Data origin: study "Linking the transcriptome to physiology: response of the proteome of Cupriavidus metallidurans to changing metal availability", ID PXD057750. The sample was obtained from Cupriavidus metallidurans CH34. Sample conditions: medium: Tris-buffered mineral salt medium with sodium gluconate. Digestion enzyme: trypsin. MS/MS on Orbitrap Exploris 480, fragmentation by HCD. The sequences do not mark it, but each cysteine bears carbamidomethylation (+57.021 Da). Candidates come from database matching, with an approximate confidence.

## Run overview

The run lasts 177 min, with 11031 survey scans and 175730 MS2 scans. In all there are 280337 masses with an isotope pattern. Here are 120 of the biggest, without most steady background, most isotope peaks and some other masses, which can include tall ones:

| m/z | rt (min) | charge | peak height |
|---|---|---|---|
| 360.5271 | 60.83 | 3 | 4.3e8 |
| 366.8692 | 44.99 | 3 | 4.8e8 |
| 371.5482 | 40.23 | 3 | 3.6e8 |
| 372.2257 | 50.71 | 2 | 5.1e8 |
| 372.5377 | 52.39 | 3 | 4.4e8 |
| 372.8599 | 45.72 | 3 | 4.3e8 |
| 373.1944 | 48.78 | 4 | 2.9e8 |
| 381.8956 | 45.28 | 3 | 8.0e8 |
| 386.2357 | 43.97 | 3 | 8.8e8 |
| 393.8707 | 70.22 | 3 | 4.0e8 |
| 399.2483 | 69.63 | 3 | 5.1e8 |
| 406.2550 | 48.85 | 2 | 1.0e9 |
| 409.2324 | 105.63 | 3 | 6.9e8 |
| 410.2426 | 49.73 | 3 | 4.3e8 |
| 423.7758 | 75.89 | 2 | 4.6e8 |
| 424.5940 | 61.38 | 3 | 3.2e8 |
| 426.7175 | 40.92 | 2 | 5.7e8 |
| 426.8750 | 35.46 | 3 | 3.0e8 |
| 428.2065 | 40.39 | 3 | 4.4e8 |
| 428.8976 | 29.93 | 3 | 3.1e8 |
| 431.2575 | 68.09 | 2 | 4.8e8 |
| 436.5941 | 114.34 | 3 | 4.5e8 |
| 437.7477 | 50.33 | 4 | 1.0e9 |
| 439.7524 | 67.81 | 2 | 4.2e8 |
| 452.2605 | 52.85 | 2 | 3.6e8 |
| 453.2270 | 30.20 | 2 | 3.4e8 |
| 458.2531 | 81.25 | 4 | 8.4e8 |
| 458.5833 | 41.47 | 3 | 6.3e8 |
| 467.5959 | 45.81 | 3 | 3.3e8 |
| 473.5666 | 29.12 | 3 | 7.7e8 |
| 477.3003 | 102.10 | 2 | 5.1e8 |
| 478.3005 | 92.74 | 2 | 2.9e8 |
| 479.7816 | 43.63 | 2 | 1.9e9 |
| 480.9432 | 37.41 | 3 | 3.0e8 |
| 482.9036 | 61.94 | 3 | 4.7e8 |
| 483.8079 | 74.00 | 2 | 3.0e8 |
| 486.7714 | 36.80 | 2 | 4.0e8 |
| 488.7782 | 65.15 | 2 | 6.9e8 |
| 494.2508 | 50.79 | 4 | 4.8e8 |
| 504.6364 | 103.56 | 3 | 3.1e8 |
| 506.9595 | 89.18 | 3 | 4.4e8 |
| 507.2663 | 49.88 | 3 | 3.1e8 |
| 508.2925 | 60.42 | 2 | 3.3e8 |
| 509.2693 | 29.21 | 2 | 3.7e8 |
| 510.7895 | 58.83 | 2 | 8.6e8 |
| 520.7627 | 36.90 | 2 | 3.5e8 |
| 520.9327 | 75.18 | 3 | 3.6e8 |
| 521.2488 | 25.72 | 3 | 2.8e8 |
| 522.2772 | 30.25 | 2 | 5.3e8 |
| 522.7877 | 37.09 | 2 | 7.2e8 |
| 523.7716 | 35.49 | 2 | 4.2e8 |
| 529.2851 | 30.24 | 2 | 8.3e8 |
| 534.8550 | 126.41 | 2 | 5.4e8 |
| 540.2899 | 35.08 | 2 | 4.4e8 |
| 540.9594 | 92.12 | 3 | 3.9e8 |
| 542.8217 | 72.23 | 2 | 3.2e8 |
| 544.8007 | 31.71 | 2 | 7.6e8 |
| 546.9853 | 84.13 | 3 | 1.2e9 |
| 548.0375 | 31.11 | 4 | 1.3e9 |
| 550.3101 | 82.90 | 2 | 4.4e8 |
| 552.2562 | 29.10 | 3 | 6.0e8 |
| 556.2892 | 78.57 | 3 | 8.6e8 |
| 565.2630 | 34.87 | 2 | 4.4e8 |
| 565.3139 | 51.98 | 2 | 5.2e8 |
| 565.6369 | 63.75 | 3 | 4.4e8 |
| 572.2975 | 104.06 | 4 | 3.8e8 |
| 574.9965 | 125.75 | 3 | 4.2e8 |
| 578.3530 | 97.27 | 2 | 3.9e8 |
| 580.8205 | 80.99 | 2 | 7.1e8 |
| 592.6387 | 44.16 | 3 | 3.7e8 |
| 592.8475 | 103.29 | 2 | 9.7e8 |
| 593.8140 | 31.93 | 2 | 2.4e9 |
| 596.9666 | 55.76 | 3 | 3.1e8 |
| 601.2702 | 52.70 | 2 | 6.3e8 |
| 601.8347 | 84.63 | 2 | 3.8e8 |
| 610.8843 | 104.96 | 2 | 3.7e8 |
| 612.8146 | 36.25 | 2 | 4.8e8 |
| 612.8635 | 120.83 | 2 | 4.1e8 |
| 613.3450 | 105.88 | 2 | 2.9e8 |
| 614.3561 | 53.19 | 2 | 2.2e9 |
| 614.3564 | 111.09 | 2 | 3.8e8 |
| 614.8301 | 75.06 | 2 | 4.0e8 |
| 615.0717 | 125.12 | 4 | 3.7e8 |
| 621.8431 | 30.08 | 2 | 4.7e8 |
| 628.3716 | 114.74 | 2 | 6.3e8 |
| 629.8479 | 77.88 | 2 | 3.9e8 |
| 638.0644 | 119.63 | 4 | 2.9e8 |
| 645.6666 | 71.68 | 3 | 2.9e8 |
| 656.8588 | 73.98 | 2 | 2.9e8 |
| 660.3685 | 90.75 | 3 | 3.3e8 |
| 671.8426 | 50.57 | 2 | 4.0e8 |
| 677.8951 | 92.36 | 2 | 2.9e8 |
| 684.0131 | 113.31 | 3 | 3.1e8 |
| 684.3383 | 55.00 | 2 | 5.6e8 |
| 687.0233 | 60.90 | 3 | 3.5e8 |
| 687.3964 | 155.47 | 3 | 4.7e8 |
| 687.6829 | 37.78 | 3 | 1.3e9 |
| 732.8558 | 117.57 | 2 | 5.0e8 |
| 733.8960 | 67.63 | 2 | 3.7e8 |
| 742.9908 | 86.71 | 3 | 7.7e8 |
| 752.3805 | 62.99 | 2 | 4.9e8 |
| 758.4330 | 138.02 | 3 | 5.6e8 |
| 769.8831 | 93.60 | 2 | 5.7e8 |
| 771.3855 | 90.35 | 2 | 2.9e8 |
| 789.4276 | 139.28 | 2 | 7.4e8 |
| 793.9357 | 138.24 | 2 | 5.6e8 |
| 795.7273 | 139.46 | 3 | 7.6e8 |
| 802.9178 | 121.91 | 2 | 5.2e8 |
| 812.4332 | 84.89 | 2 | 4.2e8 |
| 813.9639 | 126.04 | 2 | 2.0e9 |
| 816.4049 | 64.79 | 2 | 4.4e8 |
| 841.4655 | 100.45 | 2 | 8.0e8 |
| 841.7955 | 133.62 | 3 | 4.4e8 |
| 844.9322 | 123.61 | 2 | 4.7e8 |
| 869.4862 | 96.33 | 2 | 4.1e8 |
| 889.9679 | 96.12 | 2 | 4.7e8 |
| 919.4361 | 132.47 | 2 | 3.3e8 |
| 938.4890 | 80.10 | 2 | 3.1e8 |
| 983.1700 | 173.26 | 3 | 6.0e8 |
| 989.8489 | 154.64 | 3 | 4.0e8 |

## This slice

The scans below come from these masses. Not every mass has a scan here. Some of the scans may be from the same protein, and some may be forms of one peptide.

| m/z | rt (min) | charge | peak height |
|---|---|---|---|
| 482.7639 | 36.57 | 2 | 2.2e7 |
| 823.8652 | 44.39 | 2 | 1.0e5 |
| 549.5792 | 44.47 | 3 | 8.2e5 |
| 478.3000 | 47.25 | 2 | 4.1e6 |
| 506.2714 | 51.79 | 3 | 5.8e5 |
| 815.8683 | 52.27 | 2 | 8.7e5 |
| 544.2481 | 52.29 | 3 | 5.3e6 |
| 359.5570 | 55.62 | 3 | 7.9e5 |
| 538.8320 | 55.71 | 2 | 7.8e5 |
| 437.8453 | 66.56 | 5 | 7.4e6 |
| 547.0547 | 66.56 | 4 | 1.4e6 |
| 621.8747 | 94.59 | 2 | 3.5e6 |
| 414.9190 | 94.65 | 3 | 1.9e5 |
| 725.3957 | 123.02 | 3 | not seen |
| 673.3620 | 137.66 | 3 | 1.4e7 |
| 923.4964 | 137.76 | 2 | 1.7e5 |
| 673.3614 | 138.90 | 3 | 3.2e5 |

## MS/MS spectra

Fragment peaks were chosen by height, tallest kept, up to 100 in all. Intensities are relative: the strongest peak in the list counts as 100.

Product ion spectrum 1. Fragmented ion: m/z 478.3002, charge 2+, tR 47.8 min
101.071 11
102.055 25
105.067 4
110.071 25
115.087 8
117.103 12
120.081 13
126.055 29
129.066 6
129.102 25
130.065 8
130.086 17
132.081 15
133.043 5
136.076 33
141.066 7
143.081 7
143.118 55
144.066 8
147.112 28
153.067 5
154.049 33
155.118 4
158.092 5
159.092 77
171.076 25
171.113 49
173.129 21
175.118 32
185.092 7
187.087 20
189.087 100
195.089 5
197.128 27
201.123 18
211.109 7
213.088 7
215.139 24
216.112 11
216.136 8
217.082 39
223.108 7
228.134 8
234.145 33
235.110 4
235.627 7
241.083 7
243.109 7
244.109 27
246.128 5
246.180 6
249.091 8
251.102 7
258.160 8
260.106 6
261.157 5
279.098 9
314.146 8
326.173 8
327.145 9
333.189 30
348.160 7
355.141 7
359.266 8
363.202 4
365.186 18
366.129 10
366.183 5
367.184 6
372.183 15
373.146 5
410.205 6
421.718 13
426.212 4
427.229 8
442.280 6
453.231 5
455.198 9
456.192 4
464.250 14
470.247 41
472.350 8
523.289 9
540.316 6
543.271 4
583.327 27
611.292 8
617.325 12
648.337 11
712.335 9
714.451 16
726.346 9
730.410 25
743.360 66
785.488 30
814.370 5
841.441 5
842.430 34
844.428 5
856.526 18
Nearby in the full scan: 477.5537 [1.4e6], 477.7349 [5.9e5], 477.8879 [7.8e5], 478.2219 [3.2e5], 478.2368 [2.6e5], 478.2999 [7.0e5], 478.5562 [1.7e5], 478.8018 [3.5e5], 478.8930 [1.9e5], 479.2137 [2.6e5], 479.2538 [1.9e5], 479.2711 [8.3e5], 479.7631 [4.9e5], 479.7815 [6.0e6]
Best hit: VAAGNALLVK (confidence 0.90)
From: Universal stress protein (uspA9, Q1LF16)
Fragment matches: 129.102: y(1)-H2O; 130.086: y(1)-NH3; 143.118: a(2); 147.112: y(1); 171.113: b(2); 246.180: y(2); 359.266: y(3); 472.350: y(4); 714.451: y(7); 785.488: y(8); 856.526: y(9)

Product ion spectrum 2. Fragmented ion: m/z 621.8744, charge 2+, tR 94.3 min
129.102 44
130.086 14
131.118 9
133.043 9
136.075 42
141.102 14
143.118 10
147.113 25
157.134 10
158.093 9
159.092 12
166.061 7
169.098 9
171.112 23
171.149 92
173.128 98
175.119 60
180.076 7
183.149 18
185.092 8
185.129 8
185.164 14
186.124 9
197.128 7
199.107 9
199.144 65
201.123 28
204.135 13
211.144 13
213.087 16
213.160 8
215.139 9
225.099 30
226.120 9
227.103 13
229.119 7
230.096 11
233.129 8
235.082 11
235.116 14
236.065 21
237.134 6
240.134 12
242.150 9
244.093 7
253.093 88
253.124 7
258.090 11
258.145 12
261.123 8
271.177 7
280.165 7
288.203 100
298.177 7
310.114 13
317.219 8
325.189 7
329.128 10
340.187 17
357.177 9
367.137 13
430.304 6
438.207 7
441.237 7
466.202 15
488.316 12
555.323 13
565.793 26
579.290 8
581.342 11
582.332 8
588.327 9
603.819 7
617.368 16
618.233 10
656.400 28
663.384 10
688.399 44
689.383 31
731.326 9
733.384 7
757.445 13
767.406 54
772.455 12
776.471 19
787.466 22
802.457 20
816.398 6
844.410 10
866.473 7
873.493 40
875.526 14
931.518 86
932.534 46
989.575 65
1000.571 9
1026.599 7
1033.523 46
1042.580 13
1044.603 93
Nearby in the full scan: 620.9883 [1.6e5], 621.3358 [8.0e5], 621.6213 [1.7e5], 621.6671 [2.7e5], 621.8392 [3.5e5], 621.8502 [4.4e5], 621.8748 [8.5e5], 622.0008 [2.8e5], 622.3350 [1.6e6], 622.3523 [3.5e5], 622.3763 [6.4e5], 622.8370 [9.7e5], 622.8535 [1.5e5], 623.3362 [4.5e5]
Best hit: VVLGSVAETLVR (confidence 0.98)
From: Universal stress protein (uspA9, Q1LF16)
Fragment matches: 158.093: y(1)-NH3; 171.149: a(2); 175.119: y(1); 199.144: b(2); 240.134: int. LGS-H2O; 258.145: int. LGS; 488.316: y(4); 688.399: y(6); 787.466: y(7); 931.518: y(9); 1026.599: y(10)-H2O; 1044.603: y(10)
Probable co-eluting peptide: SLDGLTPELIGK [z=2] - 147.113: y(1); 201.123: b(2); 204.135: y(2); 317.219: y(3); 430.304: y(4); 656.400: y(6); 757.445: y(7); 1042.580: y(10)

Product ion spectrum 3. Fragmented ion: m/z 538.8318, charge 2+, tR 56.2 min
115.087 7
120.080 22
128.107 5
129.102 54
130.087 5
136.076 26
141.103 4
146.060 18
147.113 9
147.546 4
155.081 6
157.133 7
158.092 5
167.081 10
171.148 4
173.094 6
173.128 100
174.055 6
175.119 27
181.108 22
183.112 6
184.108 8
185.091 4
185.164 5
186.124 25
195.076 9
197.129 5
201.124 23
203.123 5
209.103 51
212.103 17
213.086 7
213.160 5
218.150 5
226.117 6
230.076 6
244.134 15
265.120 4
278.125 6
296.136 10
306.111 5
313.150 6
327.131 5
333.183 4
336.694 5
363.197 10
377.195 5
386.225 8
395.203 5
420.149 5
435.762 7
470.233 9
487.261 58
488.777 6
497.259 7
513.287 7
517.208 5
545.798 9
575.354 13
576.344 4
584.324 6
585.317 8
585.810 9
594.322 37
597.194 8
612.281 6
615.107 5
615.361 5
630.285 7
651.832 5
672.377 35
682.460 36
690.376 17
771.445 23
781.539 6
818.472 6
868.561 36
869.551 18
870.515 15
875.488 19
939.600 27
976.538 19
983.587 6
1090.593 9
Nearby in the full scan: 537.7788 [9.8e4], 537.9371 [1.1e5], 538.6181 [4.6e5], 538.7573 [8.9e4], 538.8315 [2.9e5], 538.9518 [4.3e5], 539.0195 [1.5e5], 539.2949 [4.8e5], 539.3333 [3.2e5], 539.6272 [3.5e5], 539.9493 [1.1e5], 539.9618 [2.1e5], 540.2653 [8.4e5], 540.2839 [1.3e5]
Best hit: HASVPVLVVR (confidence 0.99)
From: Universal stress protein (uspA9, Q1LF16)
Fragment matches: 158.092: y(1)-NH3; 175.119: y(1); 181.108: a(2); 209.103: b(2); 278.125: b(3)-H2O; 296.136: b(3); 377.195: b(4)-H2O; 395.203: b(4); 682.460: y(6); 868.561: y(8); 939.600: y(9)
Probable co-eluting peptide: TVIDPNTGKDLVSTR [z=3] - 201.124: b(2); 363.197: y(3); 575.354: y(5); 690.376: y(6); 818.472: y(7); 976.538: y(9)

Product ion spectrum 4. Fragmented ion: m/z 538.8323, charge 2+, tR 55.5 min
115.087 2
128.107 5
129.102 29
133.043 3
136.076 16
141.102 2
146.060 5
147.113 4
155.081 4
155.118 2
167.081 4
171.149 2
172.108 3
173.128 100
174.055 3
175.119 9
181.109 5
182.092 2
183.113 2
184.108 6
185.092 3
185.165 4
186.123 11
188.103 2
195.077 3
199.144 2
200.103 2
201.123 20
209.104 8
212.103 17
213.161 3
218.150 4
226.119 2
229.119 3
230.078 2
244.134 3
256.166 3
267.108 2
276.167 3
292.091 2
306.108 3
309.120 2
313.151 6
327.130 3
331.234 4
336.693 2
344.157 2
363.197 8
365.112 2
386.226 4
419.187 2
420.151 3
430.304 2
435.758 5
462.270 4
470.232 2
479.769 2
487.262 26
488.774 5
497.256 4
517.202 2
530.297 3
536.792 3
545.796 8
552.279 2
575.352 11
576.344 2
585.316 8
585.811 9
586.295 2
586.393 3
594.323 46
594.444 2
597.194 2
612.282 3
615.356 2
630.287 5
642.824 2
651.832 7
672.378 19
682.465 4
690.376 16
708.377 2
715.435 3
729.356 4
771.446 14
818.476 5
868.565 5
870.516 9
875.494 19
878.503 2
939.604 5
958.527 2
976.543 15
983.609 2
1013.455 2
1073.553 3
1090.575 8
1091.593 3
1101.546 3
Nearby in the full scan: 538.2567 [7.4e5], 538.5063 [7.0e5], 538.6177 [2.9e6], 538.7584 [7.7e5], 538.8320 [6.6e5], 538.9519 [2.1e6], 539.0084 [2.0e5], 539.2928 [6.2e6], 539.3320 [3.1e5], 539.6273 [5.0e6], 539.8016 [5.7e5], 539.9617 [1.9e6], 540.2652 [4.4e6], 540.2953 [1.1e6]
Same precursor as scan 3. Recurring here: scan 3's b(2), y(1), y(6), y(8) and y(9).
Best hit: HASVPVLVVR (confidence 0.90)
From: Universal stress protein (uspA9, Q1LF16)
Fragment matches: 175.119: y(1); 181.109: a(2); 209.104: b(2); 682.465: y(6); 868.565: y(8); 939.604: y(9)
Probable co-eluting peptide: TVIDPNTGKDLVSTR [z=3] - 201.123: b(2); 276.167: y(2); 462.270: y(4); 575.352: y(5); 690.376: y(6); 818.476: y(7); 875.494: y(8); 976.543: y(9)

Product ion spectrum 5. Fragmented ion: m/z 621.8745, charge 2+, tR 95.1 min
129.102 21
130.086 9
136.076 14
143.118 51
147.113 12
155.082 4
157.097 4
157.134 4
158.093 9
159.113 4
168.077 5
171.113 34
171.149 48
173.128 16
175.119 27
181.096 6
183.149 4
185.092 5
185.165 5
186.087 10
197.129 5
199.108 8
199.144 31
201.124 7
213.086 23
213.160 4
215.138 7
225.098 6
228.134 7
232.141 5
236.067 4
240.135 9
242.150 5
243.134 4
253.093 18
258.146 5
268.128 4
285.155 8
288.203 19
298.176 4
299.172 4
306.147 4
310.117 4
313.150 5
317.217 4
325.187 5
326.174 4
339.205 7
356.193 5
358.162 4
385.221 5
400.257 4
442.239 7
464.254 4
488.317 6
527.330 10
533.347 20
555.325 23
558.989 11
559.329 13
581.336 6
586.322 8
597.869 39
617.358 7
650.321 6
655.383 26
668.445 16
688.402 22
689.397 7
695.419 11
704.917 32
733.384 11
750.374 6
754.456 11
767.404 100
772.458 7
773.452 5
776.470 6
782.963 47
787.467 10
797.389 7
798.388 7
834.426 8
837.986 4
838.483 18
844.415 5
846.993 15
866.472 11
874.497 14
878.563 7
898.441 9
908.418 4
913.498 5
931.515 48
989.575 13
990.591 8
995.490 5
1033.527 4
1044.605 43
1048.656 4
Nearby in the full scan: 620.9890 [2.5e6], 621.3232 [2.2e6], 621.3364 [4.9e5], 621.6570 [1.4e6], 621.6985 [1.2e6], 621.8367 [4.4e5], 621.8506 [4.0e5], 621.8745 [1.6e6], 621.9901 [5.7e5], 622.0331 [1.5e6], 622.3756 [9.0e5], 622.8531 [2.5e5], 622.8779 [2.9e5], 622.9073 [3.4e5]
Same precursor as scan 2. Recurring here: that scan's b(2), y(1), y(4), y(6), y(7), y(9) and y(10).
Best hit: VVLGSVAETLVR (confidence 0.99)
From: Universal stress protein (uspA9, Q1LF16)
Fragment matches: 158.093: y(1)-NH3; 171.149: a(2); 175.119: y(1); 199.144: b(2); 240.135: int. LGS-H2O; 258.146: int. LGS; 488.317: y(4); 617.358: y(5); 688.402: y(6); 787.467: y(7); 874.497: y(8); 931.515: y(9); 1044.605: y(10)
Probable co-eluting peptide: RVEGLPDVPTFGEM[Oxidation]GLK [z=3] - 147.113: y(1); 317.217: y(3); 385.221: b(3); 442.239: b(4); 464.254: y(4); 555.325: b(5); 650.321: y(6); 767.404: b(7); 797.389: y(7); 866.472: b(8); 995.490: y(9)

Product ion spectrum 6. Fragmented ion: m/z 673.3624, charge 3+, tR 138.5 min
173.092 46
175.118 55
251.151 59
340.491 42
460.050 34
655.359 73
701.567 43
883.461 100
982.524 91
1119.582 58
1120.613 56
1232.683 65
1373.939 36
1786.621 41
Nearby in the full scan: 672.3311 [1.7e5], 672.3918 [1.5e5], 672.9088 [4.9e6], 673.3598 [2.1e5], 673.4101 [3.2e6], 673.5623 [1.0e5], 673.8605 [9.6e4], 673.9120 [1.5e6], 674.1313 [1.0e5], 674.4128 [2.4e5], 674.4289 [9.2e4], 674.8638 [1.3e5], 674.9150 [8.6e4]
Best hit: ATGSNLEIIHVIDYGFLR (confidence 0.90)
From: Universal stress protein (uspA9, Q1LF16)
Fragment matches: 173.092: b(2); 175.118: y(1); 251.151: int. IH; 655.359: y(5); 883.461: y(7); 982.524: y(8); 1119.582: y(9); 1232.683: y(10)

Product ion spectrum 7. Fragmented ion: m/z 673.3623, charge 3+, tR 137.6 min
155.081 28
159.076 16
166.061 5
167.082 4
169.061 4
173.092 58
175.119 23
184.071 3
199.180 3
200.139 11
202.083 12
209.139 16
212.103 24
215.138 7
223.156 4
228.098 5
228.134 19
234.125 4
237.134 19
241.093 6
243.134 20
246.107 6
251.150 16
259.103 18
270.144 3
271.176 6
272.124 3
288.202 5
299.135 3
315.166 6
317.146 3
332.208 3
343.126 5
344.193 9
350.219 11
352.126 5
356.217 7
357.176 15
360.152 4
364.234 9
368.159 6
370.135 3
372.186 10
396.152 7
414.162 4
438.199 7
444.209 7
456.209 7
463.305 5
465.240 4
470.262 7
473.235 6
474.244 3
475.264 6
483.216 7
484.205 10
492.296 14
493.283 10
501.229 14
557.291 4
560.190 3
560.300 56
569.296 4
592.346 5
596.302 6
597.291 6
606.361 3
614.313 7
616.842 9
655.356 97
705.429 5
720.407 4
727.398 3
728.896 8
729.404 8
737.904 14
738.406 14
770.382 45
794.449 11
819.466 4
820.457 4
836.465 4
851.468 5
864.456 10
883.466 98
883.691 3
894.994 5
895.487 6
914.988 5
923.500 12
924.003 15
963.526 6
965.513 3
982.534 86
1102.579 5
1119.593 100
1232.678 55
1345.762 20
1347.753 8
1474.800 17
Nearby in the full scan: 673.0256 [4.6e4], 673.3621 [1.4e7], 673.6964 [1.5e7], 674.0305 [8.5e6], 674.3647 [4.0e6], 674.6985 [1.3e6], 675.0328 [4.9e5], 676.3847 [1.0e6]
Same precursor as scan 6. Shared peaks include that scan's b(2), y(1), y(5), y(7), y(8), y(9) and y(10).
Best hit: ATGSNLEIIHVIDYGFLR (confidence 0.99)
From: Universal stress protein (uspA9, Q1LF16)
Fragment matches: 155.081: b(2)-H2O; 159.076: int. TG; 173.092: b(2); 175.119: y(1); 184.071: int. SN-H2O; 200.139: int. NL-CO; 202.083: int. SN; 209.139: int. HV-CO; 212.103: b(3)-H2O; 215.138: int. LE-CO; 223.156: int. IH-CO; 228.098: int. TGS-H2O; 228.134: int. NL; 237.134: int. HV; 241.093: int. GSN-H2O; 243.134: int. LE; 246.107: int. TGS; 251.150: int. IH; 259.103: int. GSN; 271.176: y(2)-NH3; 288.202: y(2); 299.135: b(4)-H2O; 315.166: int. SNL; 317.146: b(4); 350.219: int. IHV; 356.217: int. LEI; 357.176: int. NLE; 360.152: int. TGSN; 364.234: int. IIH; 368.159: int. YGF; 372.186: int. GSNL; 414.162: b(5)-NH3; 444.209: int. SNLE; 463.305: int. IIHV; 470.262: int. NLEI; 475.264: y(4)-NH3; 492.296: y(4); 560.300: y(9)^2+; 616.842: y(10)^2+; 655.356: y(5); 728.896: y(12)-H2O^2+; 729.404: y(12)-H2O^2+ isotope; 737.904: y(12)^2+; 738.406: y(12)^2+ isotope; 770.382: y(6); 794.449: y(13)^2+; 851.468: y(14)^2+; 883.466: y(7); 914.988: y(16)-NH3^2+; 923.500: y(16)^2+; 924.003: y(16)^2+ isotope; 965.513: y(8)-NH3; 982.534: y(8); 1119.593: y(9); 1232.678: y(10); 1345.762: y(11); 1474.800: y(12)

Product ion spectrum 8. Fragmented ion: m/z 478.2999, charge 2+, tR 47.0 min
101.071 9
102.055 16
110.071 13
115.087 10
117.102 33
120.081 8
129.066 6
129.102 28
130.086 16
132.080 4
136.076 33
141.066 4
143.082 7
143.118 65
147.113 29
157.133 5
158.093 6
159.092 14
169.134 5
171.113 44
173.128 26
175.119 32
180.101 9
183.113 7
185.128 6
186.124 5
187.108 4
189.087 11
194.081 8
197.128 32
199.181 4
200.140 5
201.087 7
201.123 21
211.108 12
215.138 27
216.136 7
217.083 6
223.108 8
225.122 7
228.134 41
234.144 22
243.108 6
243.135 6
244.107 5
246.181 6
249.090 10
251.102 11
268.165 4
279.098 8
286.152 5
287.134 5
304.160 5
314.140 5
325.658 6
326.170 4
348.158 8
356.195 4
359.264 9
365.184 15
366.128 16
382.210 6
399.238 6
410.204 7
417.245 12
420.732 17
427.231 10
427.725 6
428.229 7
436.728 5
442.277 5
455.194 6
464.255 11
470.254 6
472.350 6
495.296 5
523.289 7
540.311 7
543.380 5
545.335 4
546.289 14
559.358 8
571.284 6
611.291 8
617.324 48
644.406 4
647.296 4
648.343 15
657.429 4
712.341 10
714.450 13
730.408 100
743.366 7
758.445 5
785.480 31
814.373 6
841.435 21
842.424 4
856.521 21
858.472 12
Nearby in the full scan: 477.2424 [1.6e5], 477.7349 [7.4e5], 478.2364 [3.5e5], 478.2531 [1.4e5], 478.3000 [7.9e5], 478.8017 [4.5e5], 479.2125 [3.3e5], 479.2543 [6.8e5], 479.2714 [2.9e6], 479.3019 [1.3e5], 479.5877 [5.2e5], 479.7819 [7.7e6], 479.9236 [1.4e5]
Same precursor as scan 1. Recurring here: scan 1's b(2), y(1), y(2), y(3), y(4), y(7), y(8) and y(9).
Best hit: VAAGNALLVK (confidence 0.99)
From: Universal stress protein (uspA9, Q1LF16)
Fragment matches: 129.102: y(1)-H2O; 130.086: y(1)-NH3; 143.118: a(2); 147.113: y(1); 171.113: b(2); 246.181: y(2); 359.264: y(3); 472.350: y(4); 543.380: y(5); 657.429: y(6); 714.450: y(7); 785.480: y(8); 856.521: y(9)
Probable co-eluting peptide: VQLAEIER [z=2] - 175.119: y(1); 228.134: b(2); 304.160: y(2); 417.245: y(3); 546.289: y(4); 617.324: y(5); 730.408: y(6); 858.472: y(7)

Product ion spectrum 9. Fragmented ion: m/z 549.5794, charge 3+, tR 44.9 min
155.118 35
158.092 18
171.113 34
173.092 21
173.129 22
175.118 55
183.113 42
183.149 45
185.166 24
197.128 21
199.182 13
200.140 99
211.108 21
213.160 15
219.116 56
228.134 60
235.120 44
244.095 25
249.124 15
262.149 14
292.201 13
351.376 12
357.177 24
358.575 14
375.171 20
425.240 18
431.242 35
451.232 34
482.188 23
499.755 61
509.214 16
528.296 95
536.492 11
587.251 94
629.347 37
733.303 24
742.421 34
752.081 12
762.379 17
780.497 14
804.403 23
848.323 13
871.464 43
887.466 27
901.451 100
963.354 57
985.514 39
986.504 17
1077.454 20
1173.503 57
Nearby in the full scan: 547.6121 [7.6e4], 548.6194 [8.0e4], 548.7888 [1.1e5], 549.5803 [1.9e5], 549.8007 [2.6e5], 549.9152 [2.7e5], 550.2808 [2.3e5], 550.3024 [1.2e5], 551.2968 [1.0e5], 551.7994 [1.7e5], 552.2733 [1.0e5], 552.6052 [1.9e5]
Best hit: NIM[Oxidation]VPIDDSHCSSR (confidence 0.99)
From: Universal stress protein (uspA9, Q1LF16)
Fragment matches: 158.092: y(1)-NH3; 175.118: y(1); 200.140: a(2); 211.108: b(2)-NH3; 228.134: b(2); 262.149: y(2); 375.171: b(3); 425.240: int. VPID; 482.188: y(8)^2+; 509.214: y(4); 587.251: y(10)^2+; 733.303: y(6); 848.323: y(7); 963.354: y(8); 1173.503: y(10)

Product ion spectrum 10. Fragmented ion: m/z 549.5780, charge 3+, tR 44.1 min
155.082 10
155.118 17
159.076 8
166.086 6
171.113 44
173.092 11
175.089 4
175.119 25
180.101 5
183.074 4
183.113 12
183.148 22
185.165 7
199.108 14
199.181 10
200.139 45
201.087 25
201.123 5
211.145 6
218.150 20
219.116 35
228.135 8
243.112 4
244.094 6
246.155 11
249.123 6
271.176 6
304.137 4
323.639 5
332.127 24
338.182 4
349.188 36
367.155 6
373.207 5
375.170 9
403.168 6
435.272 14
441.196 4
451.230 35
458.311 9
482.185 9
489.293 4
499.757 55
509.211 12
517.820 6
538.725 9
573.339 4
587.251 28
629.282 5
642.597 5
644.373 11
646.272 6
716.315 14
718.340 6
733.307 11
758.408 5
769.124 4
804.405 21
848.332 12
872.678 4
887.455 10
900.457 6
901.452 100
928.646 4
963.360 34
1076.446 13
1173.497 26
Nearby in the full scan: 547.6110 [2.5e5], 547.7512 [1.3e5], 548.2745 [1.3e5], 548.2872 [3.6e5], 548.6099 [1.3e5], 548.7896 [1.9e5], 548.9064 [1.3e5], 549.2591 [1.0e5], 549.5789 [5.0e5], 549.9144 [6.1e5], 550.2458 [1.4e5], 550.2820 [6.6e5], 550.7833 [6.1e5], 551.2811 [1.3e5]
The same precursor as scan 9. The peaks in common include scan 9's y(1), y(4), y(6), y(7), y(8), y(8)^2+, y(10) and y(10)^2+.
Best hit: NIM[Oxidation]VPIDDSHCSSR (confidence 0.99)
From: Universal stress protein (uspA9, Q1LF16)
Fragment matches: 175.119: y(1); 200.139: a(2); 228.135: b(2); 323.639: y(5)^2+; 349.188: y(3); 367.155: y(6)^2+; 375.170: b(3); 441.196: int. PIDD; 482.185: y(8)^2+; 509.211: y(4); 538.725: y(9)^2+; 587.251: y(10)^2+; 646.272: y(5); 733.307: y(6); 848.332: y(7); 963.360: y(8); 1076.446: y(9); 1173.497: y(10)
Probable co-eluting peptide: TPPCADALVR [z=2] - 199.108: b(2); 458.311: y(4); 573.339: y(5); 644.373: y(6); 804.405: y(7); 901.452: y(8)

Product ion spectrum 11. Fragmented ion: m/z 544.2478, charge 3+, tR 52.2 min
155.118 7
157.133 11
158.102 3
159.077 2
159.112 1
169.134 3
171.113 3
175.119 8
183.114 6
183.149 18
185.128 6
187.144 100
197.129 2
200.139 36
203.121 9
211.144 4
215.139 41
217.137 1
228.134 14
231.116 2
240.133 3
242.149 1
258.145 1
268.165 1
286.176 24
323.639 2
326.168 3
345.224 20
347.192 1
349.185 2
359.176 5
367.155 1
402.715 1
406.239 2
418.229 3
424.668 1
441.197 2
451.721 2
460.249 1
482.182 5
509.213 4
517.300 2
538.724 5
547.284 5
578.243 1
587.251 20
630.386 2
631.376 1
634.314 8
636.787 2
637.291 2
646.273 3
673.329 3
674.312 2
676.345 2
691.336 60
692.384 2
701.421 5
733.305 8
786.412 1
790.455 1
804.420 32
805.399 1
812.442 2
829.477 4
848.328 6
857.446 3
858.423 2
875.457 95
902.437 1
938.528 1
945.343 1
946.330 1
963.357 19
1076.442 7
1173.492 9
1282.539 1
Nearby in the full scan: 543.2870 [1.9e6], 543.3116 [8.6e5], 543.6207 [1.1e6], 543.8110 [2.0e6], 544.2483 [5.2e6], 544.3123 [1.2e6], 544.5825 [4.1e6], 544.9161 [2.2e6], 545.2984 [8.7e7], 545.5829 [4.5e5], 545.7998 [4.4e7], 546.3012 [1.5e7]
Relative to scan 10, the neutral mass is about 15.99 Da lighter. Recurring here: that scan's y(6)^2+, y(7), y(8), y(8)^2+, y(9), y(9)^2+, y(10) and y(10)^2+. Moved by the same mass: that scan's b(3) to 359.176.
Best hit: NIMVPIDDSHCSSR (confidence 0.99)
From: Universal stress protein (uspA9, Q1LF16)
Fragment matches: 175.119: y(1); 200.139: a(2); 228.134: b(2); 323.639: y(5)^2+; 326.168: int. PID; 349.185: y(3); 359.176: b(3); 367.155: y(6)^2+; 424.668: y(7)^2+; 441.197: int. PIDD; 482.182: y(8)^2+; 509.213: y(4); 538.724: y(9)^2+; 578.243: y(10)-H2O^2+; 587.251: y(10)^2+; 636.787: y(11)^2+; 637.291: y(11)^2+ isotope; 646.273: y(5); 733.305: y(6); 848.328: y(7); 945.343: y(8)-H2O; 946.330: y(8)-NH3; 963.357: y(8); 1076.442: y(9); 1173.492: y(10)
Probable co-eluting peptide: ASVQALVAAEK [z=2] - 159.077: b(2); 258.145: b(3); 347.192: y(3); 418.229: y(4); 517.300: y(5); 630.386: y(6); 701.421: y(7); 829.477: y(8)

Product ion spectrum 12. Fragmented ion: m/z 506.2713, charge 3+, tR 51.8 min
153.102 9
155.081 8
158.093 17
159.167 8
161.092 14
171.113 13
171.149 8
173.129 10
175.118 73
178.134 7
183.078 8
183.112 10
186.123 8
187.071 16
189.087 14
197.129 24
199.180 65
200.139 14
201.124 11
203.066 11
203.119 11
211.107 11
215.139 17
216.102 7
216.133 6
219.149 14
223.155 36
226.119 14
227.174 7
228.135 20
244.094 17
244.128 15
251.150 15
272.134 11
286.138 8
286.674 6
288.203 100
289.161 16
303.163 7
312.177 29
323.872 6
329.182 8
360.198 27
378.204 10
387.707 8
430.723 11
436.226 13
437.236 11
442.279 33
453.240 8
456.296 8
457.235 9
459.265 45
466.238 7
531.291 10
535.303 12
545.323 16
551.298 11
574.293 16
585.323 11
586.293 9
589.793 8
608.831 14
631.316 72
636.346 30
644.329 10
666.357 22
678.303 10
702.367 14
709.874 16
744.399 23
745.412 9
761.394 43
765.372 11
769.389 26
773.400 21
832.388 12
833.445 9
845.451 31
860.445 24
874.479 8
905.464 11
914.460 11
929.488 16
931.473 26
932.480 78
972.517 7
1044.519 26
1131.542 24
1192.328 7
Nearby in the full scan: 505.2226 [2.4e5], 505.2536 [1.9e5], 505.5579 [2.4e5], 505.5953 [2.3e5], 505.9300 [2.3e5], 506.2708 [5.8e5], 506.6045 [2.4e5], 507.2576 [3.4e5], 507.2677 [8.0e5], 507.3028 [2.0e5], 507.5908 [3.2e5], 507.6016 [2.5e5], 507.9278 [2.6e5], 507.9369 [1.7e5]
Best hit: LLDDKSTLGDVANR (confidence 0.99)
From: Universal stress protein (uspA9, Q1LF16)
Fragment matches: 158.093: y(1)-NH3; 175.118: y(1); 199.180: a(2); 227.174: b(2); 272.134: y(2)-NH3; 286.138: int. LGD; 289.161: y(2); 360.198: y(3); 378.204: b(7)-H2O^2+; 457.235: b(4); 459.265: y(4); 574.293: y(5); 585.323: b(5); 631.316: y(6); 702.367: y(13)^2+; 744.399: y(7); 745.412: a(7); 773.400: b(7); 845.451: y(8); 914.460: y(9)-H2O; 932.480: y(9)

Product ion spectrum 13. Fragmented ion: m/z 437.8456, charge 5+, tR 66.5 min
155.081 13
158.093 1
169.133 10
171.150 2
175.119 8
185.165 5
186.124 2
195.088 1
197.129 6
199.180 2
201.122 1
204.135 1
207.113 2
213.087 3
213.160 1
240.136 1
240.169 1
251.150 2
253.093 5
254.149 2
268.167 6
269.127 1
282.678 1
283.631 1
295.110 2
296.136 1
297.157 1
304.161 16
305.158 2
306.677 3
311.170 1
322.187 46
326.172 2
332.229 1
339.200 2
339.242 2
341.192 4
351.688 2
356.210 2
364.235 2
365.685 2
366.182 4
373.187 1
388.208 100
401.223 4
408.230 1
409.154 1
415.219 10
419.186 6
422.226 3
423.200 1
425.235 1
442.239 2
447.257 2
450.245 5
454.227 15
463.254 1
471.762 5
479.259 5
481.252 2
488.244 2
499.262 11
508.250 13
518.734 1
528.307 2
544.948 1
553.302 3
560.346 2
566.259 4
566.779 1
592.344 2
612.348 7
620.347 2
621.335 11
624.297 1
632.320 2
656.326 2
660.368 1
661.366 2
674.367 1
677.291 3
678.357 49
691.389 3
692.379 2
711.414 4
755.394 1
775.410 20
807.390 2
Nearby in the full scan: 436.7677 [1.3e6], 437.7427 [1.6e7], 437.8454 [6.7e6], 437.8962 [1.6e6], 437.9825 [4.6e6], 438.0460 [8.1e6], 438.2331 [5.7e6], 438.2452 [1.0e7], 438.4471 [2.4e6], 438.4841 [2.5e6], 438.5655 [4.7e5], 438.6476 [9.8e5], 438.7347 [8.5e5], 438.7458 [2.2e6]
Best hit: LIHDIQDSKPDLVVIGTHGK (confidence 0.90)
From: Universal stress protein (uspA9, Q1LF16)
Fragment matches: 186.124: y(2)-H2O; 199.180: a(2); 204.135: y(2); 240.136: b(4)^2+; 306.677: y(6)^2+; 341.192: y(3); 356.210: y(7)^2+; 364.235: b(3); 442.239: y(4); 479.259: b(4); 481.252: y(5)-H2O; 499.262: y(5); 592.344: b(5); 612.348: y(6); 661.366: b(18)^3+; 691.389: y(19)^3+; 711.414: y(7)
Probable co-eluting peptide: VPGLADFR [z=2] - 175.119: y(1); 197.129: b(2); 254.149: b(3); 322.187: y(2); 508.250: y(4); 553.302: b(6); 621.335: y(5); 678.357: y(6); 775.410: y(7)

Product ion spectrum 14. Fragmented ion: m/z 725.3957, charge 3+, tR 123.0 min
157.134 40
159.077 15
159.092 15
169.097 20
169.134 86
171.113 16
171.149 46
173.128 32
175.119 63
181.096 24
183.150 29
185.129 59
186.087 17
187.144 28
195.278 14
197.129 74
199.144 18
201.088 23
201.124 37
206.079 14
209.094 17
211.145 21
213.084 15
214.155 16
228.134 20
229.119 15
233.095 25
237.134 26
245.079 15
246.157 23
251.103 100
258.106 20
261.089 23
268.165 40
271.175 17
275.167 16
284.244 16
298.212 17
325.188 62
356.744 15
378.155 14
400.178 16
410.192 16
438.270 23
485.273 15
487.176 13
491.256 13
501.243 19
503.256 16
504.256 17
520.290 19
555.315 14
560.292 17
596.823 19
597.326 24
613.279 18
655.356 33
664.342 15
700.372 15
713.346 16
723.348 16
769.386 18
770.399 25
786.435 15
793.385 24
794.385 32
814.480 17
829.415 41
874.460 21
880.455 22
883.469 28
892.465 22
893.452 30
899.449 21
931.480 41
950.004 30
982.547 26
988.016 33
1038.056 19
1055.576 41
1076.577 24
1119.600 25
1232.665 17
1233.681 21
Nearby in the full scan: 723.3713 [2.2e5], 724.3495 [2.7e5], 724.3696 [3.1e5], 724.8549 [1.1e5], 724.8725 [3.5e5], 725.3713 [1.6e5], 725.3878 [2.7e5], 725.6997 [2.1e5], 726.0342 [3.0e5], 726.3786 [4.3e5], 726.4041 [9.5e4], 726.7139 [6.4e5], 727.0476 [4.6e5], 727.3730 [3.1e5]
Against scan 6, the neutral mass is about 156.10 Da heavier. Shared peaks include scan 6's y(1), y(5), y(7), y(9) and y(10).
Best hit: RATGSNLEIIHVIDYGFLR (confidence 0.90)
From: Universal stress protein (uspA9, Q1LF16)
Fragment matches: 175.119: y(1); 271.175: y(2)-NH3; 560.292: y(9)^2+; 596.823: b(11)^2+; 597.326: b(11)^2+ isotope; 655.356: y(5); 700.372: b(7); 829.415: b(8); 883.469: y(7); 982.547: y(8); 1055.576: b(10); 1119.600: y(9); 1232.665: y(10)

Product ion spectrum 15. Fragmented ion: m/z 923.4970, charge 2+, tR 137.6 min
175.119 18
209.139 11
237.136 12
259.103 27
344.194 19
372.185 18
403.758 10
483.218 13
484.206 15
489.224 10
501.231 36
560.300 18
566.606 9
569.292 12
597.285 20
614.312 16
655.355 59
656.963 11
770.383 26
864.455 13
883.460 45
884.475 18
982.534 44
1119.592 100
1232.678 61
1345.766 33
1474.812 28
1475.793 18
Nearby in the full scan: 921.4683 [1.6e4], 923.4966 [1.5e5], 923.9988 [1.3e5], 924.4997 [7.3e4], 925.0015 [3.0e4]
Relative to scan 7, this peptide measures about 172.09 Da lighter. The peaks in common include scan 7's y(6), y(7), y(8), y(9), y(9)^2+, y(10), y(11) and y(12).
Best hit: GSNLEIIHVIDYGFLR (confidence 0.99)
From: Universal stress protein (uspA9, Q1LF16)
Fragment matches: 175.119: y(1); 209.139: int. HV-CO; 237.136: int. HV; 259.103: b(3); 344.194: a(4); 372.185: b(4); 483.218: b(5)-H2O; 484.206: b(5)-NH3; 501.231: b(5); 560.300: y(9)^2+; 597.285: b(6)-NH3; 614.312: b(6); 655.355: y(5); 770.383: y(6); 864.455: b(8); 883.460: y(7); 982.534: y(8); 1119.592: y(9); 1232.678: y(10); 1345.766: y(11); 1474.812: y(12)

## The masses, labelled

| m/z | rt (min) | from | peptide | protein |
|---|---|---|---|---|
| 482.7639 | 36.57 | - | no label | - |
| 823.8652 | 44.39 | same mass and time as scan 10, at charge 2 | NIM[Oxidation]VPIDDSHCSSR | uspA9 |
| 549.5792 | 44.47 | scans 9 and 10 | NIM[Oxidation]VPIDDSHCSSR | uspA9 |
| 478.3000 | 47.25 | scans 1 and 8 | VAAGNALLVK | uspA9 |
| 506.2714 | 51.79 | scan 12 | LLDDKSTLGDVANR | uspA9 |
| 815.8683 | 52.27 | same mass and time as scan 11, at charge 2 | NIMVPIDDSHCSSR | uspA9 |
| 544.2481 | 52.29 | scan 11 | NIMVPIDDSHCSSR | uspA9 |
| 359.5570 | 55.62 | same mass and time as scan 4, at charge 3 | HASVPVLVVR | uspA9 |
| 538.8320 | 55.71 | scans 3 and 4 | HASVPVLVVR | uspA9 |
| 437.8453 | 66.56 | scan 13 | LIHDIQDSKPDLVVIGTHGK | uspA9 |
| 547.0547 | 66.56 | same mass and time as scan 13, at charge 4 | LIHDIQDSKPDLVVIGTHGK | uspA9 |
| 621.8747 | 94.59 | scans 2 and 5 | VVLGSVAETLVR | uspA9 |
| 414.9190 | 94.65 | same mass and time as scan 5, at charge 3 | VVLGSVAETLVR | uspA9 |
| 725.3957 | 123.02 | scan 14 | RATGSNLEIIHVIDYGFLR | uspA9 |
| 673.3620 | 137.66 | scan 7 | ATGSNLEIIHVIDYGFLR | uspA9 |
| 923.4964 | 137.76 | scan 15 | GSNLEIIHVIDYGFLR | uspA9 |
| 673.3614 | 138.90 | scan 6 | ATGSNLEIIHVIDYGFLR | uspA9 |

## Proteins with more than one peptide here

- Scans 1, 2, 3, 4, 5, 6, 7, 8, 9, 10, 11, 12, 13, 14 and 15: 9 peptides of Universal stress protein (uspA9, Q1LF16). These scans cover residues 4-17, 27-45, 61-70, 86-119 and 125-146 of its 164 residues.